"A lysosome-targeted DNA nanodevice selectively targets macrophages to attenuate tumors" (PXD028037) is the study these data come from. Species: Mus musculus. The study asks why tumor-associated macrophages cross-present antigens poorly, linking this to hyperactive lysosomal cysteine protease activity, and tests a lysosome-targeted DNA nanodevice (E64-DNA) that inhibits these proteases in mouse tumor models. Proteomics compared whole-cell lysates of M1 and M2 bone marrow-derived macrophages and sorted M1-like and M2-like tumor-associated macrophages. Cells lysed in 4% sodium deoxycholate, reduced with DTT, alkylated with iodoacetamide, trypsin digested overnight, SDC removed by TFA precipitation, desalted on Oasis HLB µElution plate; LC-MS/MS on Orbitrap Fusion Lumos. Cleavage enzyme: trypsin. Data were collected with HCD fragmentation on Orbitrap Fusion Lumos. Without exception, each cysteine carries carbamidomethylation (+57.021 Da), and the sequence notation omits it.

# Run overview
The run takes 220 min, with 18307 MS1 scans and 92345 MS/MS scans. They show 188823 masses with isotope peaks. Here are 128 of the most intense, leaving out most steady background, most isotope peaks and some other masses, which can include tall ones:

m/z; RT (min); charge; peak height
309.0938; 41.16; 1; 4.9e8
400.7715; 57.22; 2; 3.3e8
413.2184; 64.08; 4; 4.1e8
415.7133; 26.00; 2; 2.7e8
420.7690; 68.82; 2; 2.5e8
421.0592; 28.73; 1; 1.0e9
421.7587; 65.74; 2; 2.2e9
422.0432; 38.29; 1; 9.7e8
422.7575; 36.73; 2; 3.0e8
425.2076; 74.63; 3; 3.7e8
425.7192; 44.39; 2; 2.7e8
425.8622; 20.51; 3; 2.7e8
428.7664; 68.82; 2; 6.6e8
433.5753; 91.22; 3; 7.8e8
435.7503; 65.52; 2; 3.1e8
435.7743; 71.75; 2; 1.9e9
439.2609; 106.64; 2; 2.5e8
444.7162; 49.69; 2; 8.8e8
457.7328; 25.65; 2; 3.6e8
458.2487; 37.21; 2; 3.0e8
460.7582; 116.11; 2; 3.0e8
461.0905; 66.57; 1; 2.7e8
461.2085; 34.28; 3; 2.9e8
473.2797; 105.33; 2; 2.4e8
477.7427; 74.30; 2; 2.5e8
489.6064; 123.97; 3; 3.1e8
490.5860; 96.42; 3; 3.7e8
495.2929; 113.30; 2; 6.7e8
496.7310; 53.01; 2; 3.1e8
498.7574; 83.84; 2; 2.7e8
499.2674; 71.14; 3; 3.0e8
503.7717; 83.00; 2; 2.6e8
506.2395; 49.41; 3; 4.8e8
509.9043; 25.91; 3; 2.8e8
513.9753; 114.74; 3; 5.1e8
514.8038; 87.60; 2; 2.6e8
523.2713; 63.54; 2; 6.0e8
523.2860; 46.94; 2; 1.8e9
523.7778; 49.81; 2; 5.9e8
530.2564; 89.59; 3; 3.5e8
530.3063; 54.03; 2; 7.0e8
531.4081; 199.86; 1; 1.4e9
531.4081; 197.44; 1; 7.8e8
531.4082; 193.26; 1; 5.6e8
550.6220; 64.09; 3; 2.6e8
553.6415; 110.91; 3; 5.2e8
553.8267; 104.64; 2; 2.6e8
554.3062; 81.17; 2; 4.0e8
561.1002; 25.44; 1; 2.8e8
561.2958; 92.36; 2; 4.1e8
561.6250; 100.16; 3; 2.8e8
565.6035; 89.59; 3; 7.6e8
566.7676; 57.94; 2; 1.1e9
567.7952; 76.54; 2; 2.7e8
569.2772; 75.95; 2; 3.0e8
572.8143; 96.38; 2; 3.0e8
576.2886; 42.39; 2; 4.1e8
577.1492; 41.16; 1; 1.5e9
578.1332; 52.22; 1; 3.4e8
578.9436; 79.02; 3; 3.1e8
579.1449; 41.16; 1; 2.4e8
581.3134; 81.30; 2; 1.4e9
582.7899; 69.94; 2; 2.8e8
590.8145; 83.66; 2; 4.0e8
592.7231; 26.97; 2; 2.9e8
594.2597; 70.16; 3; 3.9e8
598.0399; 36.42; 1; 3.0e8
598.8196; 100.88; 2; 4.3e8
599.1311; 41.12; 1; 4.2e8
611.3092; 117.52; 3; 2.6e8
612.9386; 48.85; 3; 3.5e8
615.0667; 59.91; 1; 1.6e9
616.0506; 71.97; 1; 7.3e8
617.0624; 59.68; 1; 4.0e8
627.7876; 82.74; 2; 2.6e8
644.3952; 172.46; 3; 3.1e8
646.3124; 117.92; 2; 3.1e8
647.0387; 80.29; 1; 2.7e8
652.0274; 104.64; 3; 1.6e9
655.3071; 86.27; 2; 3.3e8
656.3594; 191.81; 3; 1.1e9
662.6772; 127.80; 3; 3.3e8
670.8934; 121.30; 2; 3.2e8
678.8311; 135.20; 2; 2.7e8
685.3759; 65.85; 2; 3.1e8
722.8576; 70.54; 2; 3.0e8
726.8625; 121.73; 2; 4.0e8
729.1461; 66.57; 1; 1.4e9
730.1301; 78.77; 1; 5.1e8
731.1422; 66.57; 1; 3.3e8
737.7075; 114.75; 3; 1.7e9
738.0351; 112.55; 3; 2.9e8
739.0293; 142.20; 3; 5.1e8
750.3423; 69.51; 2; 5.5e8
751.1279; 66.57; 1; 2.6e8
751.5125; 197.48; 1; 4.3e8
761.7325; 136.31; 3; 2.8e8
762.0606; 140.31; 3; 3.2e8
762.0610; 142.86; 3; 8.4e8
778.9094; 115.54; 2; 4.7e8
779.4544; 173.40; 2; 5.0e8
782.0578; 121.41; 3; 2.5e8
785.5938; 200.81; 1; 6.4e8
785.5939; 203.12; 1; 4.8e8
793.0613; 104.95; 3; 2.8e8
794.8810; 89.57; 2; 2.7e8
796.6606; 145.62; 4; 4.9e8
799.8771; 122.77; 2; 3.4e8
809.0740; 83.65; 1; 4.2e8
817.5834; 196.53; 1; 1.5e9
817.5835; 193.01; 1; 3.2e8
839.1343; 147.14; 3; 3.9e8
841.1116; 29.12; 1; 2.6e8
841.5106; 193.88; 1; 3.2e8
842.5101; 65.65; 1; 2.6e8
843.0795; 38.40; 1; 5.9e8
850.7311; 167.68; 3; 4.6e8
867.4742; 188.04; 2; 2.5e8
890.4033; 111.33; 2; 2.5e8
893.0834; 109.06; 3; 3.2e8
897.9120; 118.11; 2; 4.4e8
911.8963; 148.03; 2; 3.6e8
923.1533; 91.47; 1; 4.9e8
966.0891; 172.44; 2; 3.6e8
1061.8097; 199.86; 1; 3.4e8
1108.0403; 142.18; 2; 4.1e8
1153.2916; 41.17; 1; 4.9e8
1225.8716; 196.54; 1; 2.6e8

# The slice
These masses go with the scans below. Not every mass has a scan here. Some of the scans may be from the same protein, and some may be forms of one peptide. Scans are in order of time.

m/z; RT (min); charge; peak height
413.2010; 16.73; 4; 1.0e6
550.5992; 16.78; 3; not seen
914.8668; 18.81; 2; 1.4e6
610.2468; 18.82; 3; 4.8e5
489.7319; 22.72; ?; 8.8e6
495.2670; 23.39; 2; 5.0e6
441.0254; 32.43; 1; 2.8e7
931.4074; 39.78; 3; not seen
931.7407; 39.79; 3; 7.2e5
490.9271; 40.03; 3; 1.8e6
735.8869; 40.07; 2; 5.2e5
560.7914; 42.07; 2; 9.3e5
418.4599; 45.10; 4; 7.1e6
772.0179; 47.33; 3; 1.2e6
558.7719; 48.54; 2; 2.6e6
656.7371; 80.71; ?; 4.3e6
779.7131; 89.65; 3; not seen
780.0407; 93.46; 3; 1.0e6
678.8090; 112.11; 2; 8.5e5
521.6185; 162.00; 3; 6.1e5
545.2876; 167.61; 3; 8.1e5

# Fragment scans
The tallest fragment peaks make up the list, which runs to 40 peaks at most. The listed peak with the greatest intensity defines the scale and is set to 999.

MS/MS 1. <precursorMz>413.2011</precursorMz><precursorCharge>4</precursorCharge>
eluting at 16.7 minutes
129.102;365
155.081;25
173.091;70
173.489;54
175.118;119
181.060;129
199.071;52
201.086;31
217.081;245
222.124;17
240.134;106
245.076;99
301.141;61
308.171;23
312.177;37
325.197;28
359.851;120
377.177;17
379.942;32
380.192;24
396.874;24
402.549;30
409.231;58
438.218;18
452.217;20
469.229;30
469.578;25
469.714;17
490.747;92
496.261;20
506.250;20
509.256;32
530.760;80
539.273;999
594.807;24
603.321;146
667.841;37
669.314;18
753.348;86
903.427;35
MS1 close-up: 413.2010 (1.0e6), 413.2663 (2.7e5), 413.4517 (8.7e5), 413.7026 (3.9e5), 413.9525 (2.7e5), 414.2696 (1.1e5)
First choice: DEAEKPARPCSPHR
Probability correct: 99%
Competing matches: nothing close
Peak assignments: int. EA-CO = 173.091, y(1) = 175.118, int. EA = 201.086, a(2) = 217.081, b(2) = 245.076, y(2) = 312.177, int. PAR = 325.197, y(9) 3+ = 359.851, y(6) 2+ = 377.177, y(10) 3+ = 402.549, y(3) = 409.231, y(8) 2+ = 490.747, y(4) = 496.261, y(9)-NH3 2+ = 530.760, y(9) 2+ = 539.273, y(10)-NH3 2+ = 594.807, y(10) 2+ = 603.321, y(11) 2+ = 667.841, int. PARPCS = 669.314, y(6) = 753.348

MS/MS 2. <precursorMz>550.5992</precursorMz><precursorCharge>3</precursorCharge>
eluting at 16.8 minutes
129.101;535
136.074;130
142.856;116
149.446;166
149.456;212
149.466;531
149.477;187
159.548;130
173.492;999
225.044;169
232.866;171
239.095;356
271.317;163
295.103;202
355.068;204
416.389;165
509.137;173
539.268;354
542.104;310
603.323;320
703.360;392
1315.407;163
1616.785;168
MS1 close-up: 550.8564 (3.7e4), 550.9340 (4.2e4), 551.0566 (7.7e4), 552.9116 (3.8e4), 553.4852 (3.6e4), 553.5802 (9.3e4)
First choice: DEAEKPARPCSPHR
Probability correct: 60%
Competing matches: none of these (40%)
Peak assignments: y(9) 2+ = 539.268, y(10) 2+ = 603.323, y(12) 2+ = 703.360

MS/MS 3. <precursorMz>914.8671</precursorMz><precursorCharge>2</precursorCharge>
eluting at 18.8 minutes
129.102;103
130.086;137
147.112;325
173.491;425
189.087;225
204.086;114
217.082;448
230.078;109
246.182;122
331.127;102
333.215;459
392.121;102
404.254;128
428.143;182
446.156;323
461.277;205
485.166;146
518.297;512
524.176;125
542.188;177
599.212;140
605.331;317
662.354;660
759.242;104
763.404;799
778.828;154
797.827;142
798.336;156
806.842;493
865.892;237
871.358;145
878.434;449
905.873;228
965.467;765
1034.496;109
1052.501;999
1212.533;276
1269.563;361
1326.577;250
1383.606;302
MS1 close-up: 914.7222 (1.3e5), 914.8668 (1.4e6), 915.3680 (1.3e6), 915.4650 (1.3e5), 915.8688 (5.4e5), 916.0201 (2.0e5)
First choice: SEGGDGGGCSSDTGSGGASVK
Probability correct: 99%
Competing matches: nothing close
Peak assignments: y(1)-H2O = 129.102, y(1)-NH3 = 130.086, y(1) = 147.112, a(2) = 189.087, b(2) = 217.082, int. GGD = 230.078, y(2) = 246.182, b(4) = 331.127, y(3) = 333.215, y(4) = 404.254, b(5)-H2O = 428.143, b(5) = 446.156, y(5) = 461.277, b(6)-H2O = 485.166, y(6) = 518.297, b(7)-H2O = 542.188, b(8)-H2O = 599.212, y(7) = 605.331, y(8) = 662.354, b(9)-H2O = 759.242, y(9) = 763.404, y(19)-H2O 2+ = 797.827, y(19)-NH3 2+ = 798.336, y(19) 2+ = 806.842, y(20) 2+ = 871.358, y(10) = 878.434, precursor-H2O 2+ = 905.873, y(11) = 965.467, y(12)-H2O = 1034.496, y(12) = 1052.501, y(13) = 1212.533, y(14) = 1269.563, y(15) = 1326.577, y(16) = 1383.606

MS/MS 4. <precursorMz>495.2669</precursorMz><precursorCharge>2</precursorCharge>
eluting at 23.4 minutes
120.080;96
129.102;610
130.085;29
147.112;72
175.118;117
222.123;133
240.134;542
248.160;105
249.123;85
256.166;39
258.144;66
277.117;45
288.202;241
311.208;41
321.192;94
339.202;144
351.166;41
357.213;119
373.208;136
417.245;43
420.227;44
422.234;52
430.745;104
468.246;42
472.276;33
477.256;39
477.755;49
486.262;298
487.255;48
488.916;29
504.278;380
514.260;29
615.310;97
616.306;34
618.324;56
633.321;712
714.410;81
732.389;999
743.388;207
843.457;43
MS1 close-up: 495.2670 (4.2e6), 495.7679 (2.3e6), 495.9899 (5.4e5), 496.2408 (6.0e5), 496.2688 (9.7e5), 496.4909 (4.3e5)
First choice: EKVESELR
Probability correct: 99%
Competing matches: nothing close
Peak assignments: y(1) = 175.118, b(2)-H2O = 240.134, b(2) = 258.144, y(2) = 288.202, b(3)-H2O = 339.202, b(3) = 357.213, y(3) = 417.245, y(7)-NH3 2+ = 422.234, y(7) 2+ = 430.745, b(4)-H2O = 468.246, y(4)-NH3 = 487.255, y(4) = 504.278, y(5)-H2O = 615.310, y(5) = 633.321, y(6) = 732.389, y(7)-NH3 = 843.457

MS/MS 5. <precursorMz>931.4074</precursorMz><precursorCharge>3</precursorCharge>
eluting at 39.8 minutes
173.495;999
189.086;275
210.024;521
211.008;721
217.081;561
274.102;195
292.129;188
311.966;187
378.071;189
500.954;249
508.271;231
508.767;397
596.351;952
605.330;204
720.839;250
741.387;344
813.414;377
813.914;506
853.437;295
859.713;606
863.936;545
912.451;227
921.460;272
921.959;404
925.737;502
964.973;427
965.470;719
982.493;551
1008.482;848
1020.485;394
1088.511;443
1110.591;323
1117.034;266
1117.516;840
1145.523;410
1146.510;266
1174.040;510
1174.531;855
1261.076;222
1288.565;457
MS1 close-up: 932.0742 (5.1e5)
Against scan 3, the neutral mass is about 963.48 Da heavier. Recurring here: scan 3's b(2). Shifted by that mass, divided by the ion's charge: that scan's y(1) to 1110.591 (y(10) here), y(19) 2+ to 1288.565 (y(28) 2+ here).
First choice: SEGGDGGGCSSDTGSGGASVKEQEPAGPVR
Probability correct: 99%
Competing matches: nothing close
Peak assignments: a(2) = 189.086, b(2) = 217.081, b(3) = 274.102, y(6) = 596.351, y(11) 2+ = 605.330, y(15) 2+ = 741.387, y(17) 2+ = 813.414, y(17) 2+ 13C = 813.914, y(18) 2+ = 863.936, y(19)-H2O 2+ = 912.451, y(19) 2+ = 921.460, y(19) 2+ 13C = 921.959, precursor-NH3 3+ = 925.737, y(20) 2+ = 964.973, y(9)-NH3 = 965.470, y(9) = 982.493, y(21) 2+ = 1008.482, y(22) 2+ = 1088.511, y(10) = 1110.591, y(24) 2+ = 1145.523, y(25) 2+ = 1174.040, y(25) 2+ 13C = 1174.531, y(28) 2+ = 1288.565

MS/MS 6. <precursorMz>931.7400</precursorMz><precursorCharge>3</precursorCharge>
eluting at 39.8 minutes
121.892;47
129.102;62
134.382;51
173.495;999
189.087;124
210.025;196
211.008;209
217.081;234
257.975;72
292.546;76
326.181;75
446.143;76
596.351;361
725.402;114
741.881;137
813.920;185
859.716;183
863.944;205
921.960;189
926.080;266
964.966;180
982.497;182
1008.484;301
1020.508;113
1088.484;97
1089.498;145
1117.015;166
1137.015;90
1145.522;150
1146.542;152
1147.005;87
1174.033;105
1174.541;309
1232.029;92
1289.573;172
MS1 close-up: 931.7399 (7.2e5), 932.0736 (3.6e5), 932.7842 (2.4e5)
First choice: SEGGDGGGCSSDTGSGGASVKEQEPAGPVR picked at isotope +1
Probability correct: 90%
Competing matches: nothing close
Peak assignments: a(2) = 189.087, b(2) = 217.081, y(6) = 596.351, y(7) = 725.402, y(18) 2+ = 863.944, y(20) 2+ = 964.966, y(9) = 982.497, y(21) 2+ = 1008.484, y(22) 2+ = 1088.484, y(23) 2+ = 1117.015, y(24)-NH3 2+ = 1137.015, y(24) 2+ = 1145.522, y(25) 2+ = 1174.033, y(25) 2+ 13C = 1174.541

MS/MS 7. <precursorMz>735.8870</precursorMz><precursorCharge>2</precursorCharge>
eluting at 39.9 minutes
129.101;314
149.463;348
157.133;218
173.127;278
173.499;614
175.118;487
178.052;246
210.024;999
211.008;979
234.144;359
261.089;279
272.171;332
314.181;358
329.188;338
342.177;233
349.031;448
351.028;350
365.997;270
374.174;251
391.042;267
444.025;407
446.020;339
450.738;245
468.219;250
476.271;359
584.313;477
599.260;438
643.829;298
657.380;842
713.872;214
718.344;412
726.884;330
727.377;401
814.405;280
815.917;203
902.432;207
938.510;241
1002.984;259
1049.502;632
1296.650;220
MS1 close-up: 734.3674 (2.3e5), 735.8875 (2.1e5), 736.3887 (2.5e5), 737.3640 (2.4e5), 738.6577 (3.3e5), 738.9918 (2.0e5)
First choice: AISGLEQDQPTRR
Probability correct: 90%
Competing matches: nothing close
Peak assignments: a(2) = 157.133, y(1) = 175.118, b(4) = 329.188, y(7) 2+ = 450.738, y(11) 2+ = 643.829, y(5) = 657.380, precursor-H2O 2+ = 726.884, precursor-NH3 2+ = 727.377, b(8) = 814.405, b(12) = 1296.650

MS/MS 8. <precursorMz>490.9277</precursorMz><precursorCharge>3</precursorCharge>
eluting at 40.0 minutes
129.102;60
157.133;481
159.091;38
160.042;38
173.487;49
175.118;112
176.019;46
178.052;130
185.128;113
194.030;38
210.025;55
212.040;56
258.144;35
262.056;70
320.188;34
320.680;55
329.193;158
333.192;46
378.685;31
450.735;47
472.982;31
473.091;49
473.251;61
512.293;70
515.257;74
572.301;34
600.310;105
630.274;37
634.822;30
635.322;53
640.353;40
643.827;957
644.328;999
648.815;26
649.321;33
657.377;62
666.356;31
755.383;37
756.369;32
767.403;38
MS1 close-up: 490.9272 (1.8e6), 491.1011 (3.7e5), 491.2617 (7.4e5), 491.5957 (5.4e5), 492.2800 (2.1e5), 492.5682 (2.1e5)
Same neutral mass as scan 7, in a different charge state and at about the same time. Shared peaks include scan 7's y(1), y(5), y(7) 2+ and y(11) 2+.
First choice: AISGLEQDQPTRR
Probability correct: 99%
Competing matches: nothing close
Peak assignments: a(2) = 157.133, y(1) = 175.118, b(2) = 185.128, int. ISG = 258.144, y(5)-H2O 2+ = 320.188, y(5)-NH3 2+ = 320.680, y(5) 2+ = 329.193, y(7) 2+ = 450.735, y(4)-NH3 = 512.293, y(8) 2+ = 515.257, y(10) 2+ = 600.310, y(11)-H2O 2+ = 634.822, y(5)-NH3 = 640.353, y(11) 2+ = 643.827, y(11) 2+ 13C = 644.328, y(5) = 657.377, y(6)-NH3 = 755.383

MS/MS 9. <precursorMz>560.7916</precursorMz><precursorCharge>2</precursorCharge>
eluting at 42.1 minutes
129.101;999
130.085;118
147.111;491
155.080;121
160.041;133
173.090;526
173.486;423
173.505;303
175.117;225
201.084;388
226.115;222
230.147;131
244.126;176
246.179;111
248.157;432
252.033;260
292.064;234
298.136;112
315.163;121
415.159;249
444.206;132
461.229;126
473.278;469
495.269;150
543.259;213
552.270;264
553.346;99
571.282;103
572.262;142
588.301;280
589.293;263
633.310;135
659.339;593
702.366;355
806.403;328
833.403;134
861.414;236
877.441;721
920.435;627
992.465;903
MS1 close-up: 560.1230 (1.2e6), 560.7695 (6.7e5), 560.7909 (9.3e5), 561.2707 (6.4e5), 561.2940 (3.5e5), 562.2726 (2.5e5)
First choice: KDAFADAVQR
Probability correct: 99%
Competing matches: nothing close
Peak assignments: y(1) = 175.117, b(2)-H2O = 226.115, b(2) = 244.126, b(3)-NH3 = 298.136, b(3) = 315.163, y(4) = 473.278, precursor-NH3 2+ = 552.270, y(5)-NH3 = 571.282, y(5) = 588.301, y(6) = 659.339, y(7) = 806.403, y(8) = 877.441, y(9) = 992.465
Further peaks fit a co-eluting peptide: AESMLQQADK, 2+, precursor 560.77. Ions: y(1) = 147.111, b(2) = 201.084, y(4) = 461.229, y(6) = 702.366, y(7) = 833.403, y(8) = 920.435

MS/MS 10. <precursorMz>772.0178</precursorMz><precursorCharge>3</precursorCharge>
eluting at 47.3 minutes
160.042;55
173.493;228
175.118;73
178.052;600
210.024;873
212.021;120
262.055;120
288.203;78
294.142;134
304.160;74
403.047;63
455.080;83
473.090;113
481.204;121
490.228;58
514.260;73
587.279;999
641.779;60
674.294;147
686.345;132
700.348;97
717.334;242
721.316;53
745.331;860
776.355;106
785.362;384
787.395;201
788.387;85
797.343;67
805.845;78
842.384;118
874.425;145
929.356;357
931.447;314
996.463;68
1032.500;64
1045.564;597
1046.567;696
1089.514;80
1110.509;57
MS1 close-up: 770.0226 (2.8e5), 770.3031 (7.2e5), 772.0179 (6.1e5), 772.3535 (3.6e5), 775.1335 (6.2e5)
First choice: LREDCAPPGNDGTGSTVPGEER
Probability correct: 99%
Competing matches: nothing close
Peak assignments: y(1) = 175.118, y(5) 2+ = 294.142, y(2) = 304.160, int. PPGND = 481.204, y(4) = 490.228, b(4) = 514.260, y(5) = 587.279, b(12) 2+ = 641.779, b(5) = 674.294, y(6) = 686.345, a(6) = 717.334, b(6) = 745.331, y(16)-H2O 2+ = 776.355, y(16) 2+ = 785.362, y(7) = 787.395, b(16)-H2O 2+ = 805.845, b(7) = 842.384, y(8) = 874.425, y(9) = 931.447, b(9) = 996.463, y(10) = 1032.500, y(11) = 1089.514, b(10) = 1110.509

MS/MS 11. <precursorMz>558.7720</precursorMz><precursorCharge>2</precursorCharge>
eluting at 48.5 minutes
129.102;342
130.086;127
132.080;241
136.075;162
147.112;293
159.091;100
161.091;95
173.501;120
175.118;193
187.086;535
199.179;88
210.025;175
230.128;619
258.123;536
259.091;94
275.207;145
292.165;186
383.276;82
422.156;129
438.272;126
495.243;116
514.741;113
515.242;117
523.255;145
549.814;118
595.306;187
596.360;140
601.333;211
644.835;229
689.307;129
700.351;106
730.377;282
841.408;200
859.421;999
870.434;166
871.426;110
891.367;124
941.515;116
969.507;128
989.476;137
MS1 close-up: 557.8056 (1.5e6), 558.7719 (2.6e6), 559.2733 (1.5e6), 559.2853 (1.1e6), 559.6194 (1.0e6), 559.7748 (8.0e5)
First choice: AWEEYYKK
Probability correct: 99%
Competing matches: nothing close
Peak assignments: y(1)-H2O = 129.102, y(1)-NH3 = 130.086, immonium Y = 136.075, y(1) = 147.112, immonium W = 159.091, a(2) = 230.128, b(2) = 258.123, int. EE = 259.091, y(2) = 275.207, int. YK = 292.165, int. EEY = 422.156, y(3) = 438.272, y(7)-NH3 2+ = 514.741, y(7)-NH3 2+ 13C = 515.242, y(7) 2+ = 523.255, y(4) = 601.333, y(5) = 730.377, y(6)-H2O = 841.408, y(6) = 859.421

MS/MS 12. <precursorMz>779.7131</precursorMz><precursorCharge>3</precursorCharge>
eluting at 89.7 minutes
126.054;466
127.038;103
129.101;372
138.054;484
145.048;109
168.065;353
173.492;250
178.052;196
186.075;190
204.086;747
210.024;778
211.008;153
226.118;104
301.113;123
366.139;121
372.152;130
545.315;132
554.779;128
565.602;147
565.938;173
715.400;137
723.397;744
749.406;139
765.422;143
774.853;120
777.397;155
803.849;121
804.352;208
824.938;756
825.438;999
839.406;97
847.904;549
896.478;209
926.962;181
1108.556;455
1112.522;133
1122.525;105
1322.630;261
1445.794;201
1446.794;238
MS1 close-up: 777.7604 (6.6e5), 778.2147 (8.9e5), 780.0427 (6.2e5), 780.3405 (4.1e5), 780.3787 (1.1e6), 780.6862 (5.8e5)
First choice: IGGDAATTVNNNTPDFGFGGQKR
Probability correct: 90%
Competing matches: nothing close
Peak assignments: y(5) = 545.315, y(10) 2+ = 554.779, y(7) = 749.406, y(8) = 896.478, y(17) 2+ = 926.962, y(10) = 1108.556, y(22) 2+ = 1112.522

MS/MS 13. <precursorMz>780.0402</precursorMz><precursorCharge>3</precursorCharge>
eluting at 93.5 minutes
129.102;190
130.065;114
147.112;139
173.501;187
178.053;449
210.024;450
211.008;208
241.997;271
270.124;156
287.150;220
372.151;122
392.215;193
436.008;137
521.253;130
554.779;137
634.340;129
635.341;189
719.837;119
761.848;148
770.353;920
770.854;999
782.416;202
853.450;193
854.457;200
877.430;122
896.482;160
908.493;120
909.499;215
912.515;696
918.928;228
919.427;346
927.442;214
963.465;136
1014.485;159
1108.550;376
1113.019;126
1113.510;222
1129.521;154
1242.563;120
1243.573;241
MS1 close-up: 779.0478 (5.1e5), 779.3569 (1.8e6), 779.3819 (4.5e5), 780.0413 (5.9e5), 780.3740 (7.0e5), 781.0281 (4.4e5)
First choice: IGGDAATTVNN[Deamidated]NTPDFGFGGQKR
Probability correct: 45%
Competing matches: IGGDAATTVNNN[Deamidated]TPDFGFGGQKR (40%); none of these (15%)
Peak assignments under the best match: y(10) 2+ = 554.779, y(13) 2+ = 719.837, y(8) = 896.482, y(17)-NH3 2+ = 918.928, y(17)-NH3 2+ 13C = 919.427, y(17) 2+ = 927.442, y(10) = 1108.550, y(22) 2+ = 1113.019, b(12) = 1129.521

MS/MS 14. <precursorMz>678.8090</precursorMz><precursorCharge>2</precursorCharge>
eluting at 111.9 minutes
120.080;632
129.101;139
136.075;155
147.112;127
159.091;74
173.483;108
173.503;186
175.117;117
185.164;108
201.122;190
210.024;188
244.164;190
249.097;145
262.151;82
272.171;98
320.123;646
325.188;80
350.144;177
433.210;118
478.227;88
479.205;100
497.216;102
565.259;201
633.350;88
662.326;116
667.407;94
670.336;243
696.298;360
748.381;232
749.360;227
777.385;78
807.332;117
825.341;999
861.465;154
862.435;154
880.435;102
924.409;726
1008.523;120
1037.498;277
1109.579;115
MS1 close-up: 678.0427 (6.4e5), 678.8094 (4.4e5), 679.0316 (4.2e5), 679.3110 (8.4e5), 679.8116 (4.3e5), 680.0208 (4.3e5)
First choice: DGFLVEMSESSR
Probability correct: 99%
Competing matches: nothing close
Peak assignments: immonium F = 120.080, y(1) = 175.117, y(2) = 262.151, b(3) = 320.123, b(4) = 433.210, y(4) = 478.227, y(5) = 565.259, y(6) = 696.298, y(7)-H2O = 807.332, y(7) = 825.341, y(8) = 924.409, y(9) = 1037.498

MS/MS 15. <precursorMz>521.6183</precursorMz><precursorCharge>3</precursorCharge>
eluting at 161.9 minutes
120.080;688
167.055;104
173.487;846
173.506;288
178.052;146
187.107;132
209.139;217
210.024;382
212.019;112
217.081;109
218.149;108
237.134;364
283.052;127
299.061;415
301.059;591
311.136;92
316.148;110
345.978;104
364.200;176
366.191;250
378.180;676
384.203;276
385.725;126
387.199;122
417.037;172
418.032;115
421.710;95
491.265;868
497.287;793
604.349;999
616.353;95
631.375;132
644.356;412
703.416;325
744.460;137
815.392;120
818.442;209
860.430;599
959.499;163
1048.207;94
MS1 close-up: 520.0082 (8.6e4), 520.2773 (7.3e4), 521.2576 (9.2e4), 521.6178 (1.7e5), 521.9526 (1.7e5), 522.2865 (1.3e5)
First choice: HVFLFTDVLLCAK
Probability correct: 99%
Competing matches: nothing close
Peak assignments: immonium F = 120.080, a(2) = 209.139, int. TD = 217.081, y(2) = 218.149, b(2) = 237.134, int. TDV = 316.148, b(6)-H2O 2+ = 364.200, b(3)-H2O = 366.191, y(3) = 378.180, b(3) = 384.203, b(7)-H2O 2+ = 421.710, y(4) = 491.265, b(4) = 497.287, y(5) = 604.349, b(5) = 644.356, y(6) = 703.416, y(7) = 818.442, b(7) = 860.430, b(8) = 959.499

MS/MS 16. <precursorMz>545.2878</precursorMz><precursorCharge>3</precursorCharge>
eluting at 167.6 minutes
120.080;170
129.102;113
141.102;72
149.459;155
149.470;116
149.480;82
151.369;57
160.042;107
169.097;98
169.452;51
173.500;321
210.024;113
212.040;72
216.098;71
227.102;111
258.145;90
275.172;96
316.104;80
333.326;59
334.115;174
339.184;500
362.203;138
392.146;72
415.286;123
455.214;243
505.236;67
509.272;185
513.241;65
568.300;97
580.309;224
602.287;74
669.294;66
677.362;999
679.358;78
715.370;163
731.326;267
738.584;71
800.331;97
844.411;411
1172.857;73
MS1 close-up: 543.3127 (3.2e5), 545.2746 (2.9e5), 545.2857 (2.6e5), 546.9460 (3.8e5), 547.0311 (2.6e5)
First choice: IPELDFEIPAFSQK
Probability correct: 98%
Competing matches: nothing close
Peak assignments: immonium F = 120.080, y(1)-H2O = 129.102, int. PA-CO = 141.102, int. PA = 169.097, int. SQ = 216.098, int. PE = 227.102, y(2)-NH3 = 258.145, y(2) = 275.172, y(6) 2+ = 339.184, y(3) = 362.203, int. DFE = 392.146, int. PELD = 455.214, y(4) = 509.272, b(5) = 568.300, y(5) = 580.309, int. PELDF = 602.287, y(6) = 677.362, b(6) = 715.370, int. PELDFE = 731.326, b(7) = 844.411

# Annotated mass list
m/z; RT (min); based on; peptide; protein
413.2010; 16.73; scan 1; DEAEKPARPCSPHR; Abr
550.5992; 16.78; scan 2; DEAEKPARPCSPHR (uncertain); Abr, if the peptide is right
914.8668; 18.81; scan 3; SEGGDGGGCSSDTGSGGASVK; Abr
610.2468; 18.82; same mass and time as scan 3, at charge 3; SEGGDGGGCSSDTGSGGASVK; Abr
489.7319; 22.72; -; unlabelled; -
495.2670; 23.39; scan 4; EKVESELR; Ywhaq
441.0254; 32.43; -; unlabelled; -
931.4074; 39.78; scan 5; SEGGDGGGCSSDTGSGGASVKEQEPAGPVR; Abr
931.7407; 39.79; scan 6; SEGGDGGGCSSDTGSGGASVKEQEPAGPVR picked at isotope +1; Abr
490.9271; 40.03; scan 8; AISGLEQDQPTRR; Zpr1
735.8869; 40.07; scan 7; AISGLEQDQPTRR; Zpr1
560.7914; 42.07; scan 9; KDAFADAVQR; Khsrp
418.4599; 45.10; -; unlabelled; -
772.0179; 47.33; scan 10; LREDCAPPGNDGTGSTVPGEER; Abr
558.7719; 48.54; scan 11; AWEEYYKK; Khsrp (or a close relative)
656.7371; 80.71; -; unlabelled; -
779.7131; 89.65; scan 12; IGGDAATTVNNNTPDFGFGGQKR; Khsrp
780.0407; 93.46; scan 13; IGGDAATTVNN[Deamidated]NTPDFGFGGQKR (site uncertain); Khsrp
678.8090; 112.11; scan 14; DGFLVEMSESSR; Abr
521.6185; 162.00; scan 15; HVFLFTDVLLCAK; Abr
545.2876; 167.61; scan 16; IPELDFEIPAFSQK; Zpr1

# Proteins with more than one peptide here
- Scans 1, 3, 5, 6, 10, 14 and 15: 6 peptides of Active breakpoint cluster region-related protein (Abr, A0A571BG95). These scans cover residues 75-104, 178-199, 255-268, 631-642 and 646-658 of its 1185 residues. Scan 2 may belong here too.
- Scans 7, 8 and 16: 2 peptides of Zinc finger protein ZPR1 (Zpr1, Q62384). These scans cover residues 127-140 and 153-165 of its 459 residues.
- Scans 9, 11, 12 and 13: 3 peptides of Far upstream element-binding protein 2 (Khsrp, Q3U0V1). These scans cover residues 72-81, 89-111 and 622-629 of its 748 residues. 1 of the peptides could also come from a close relative.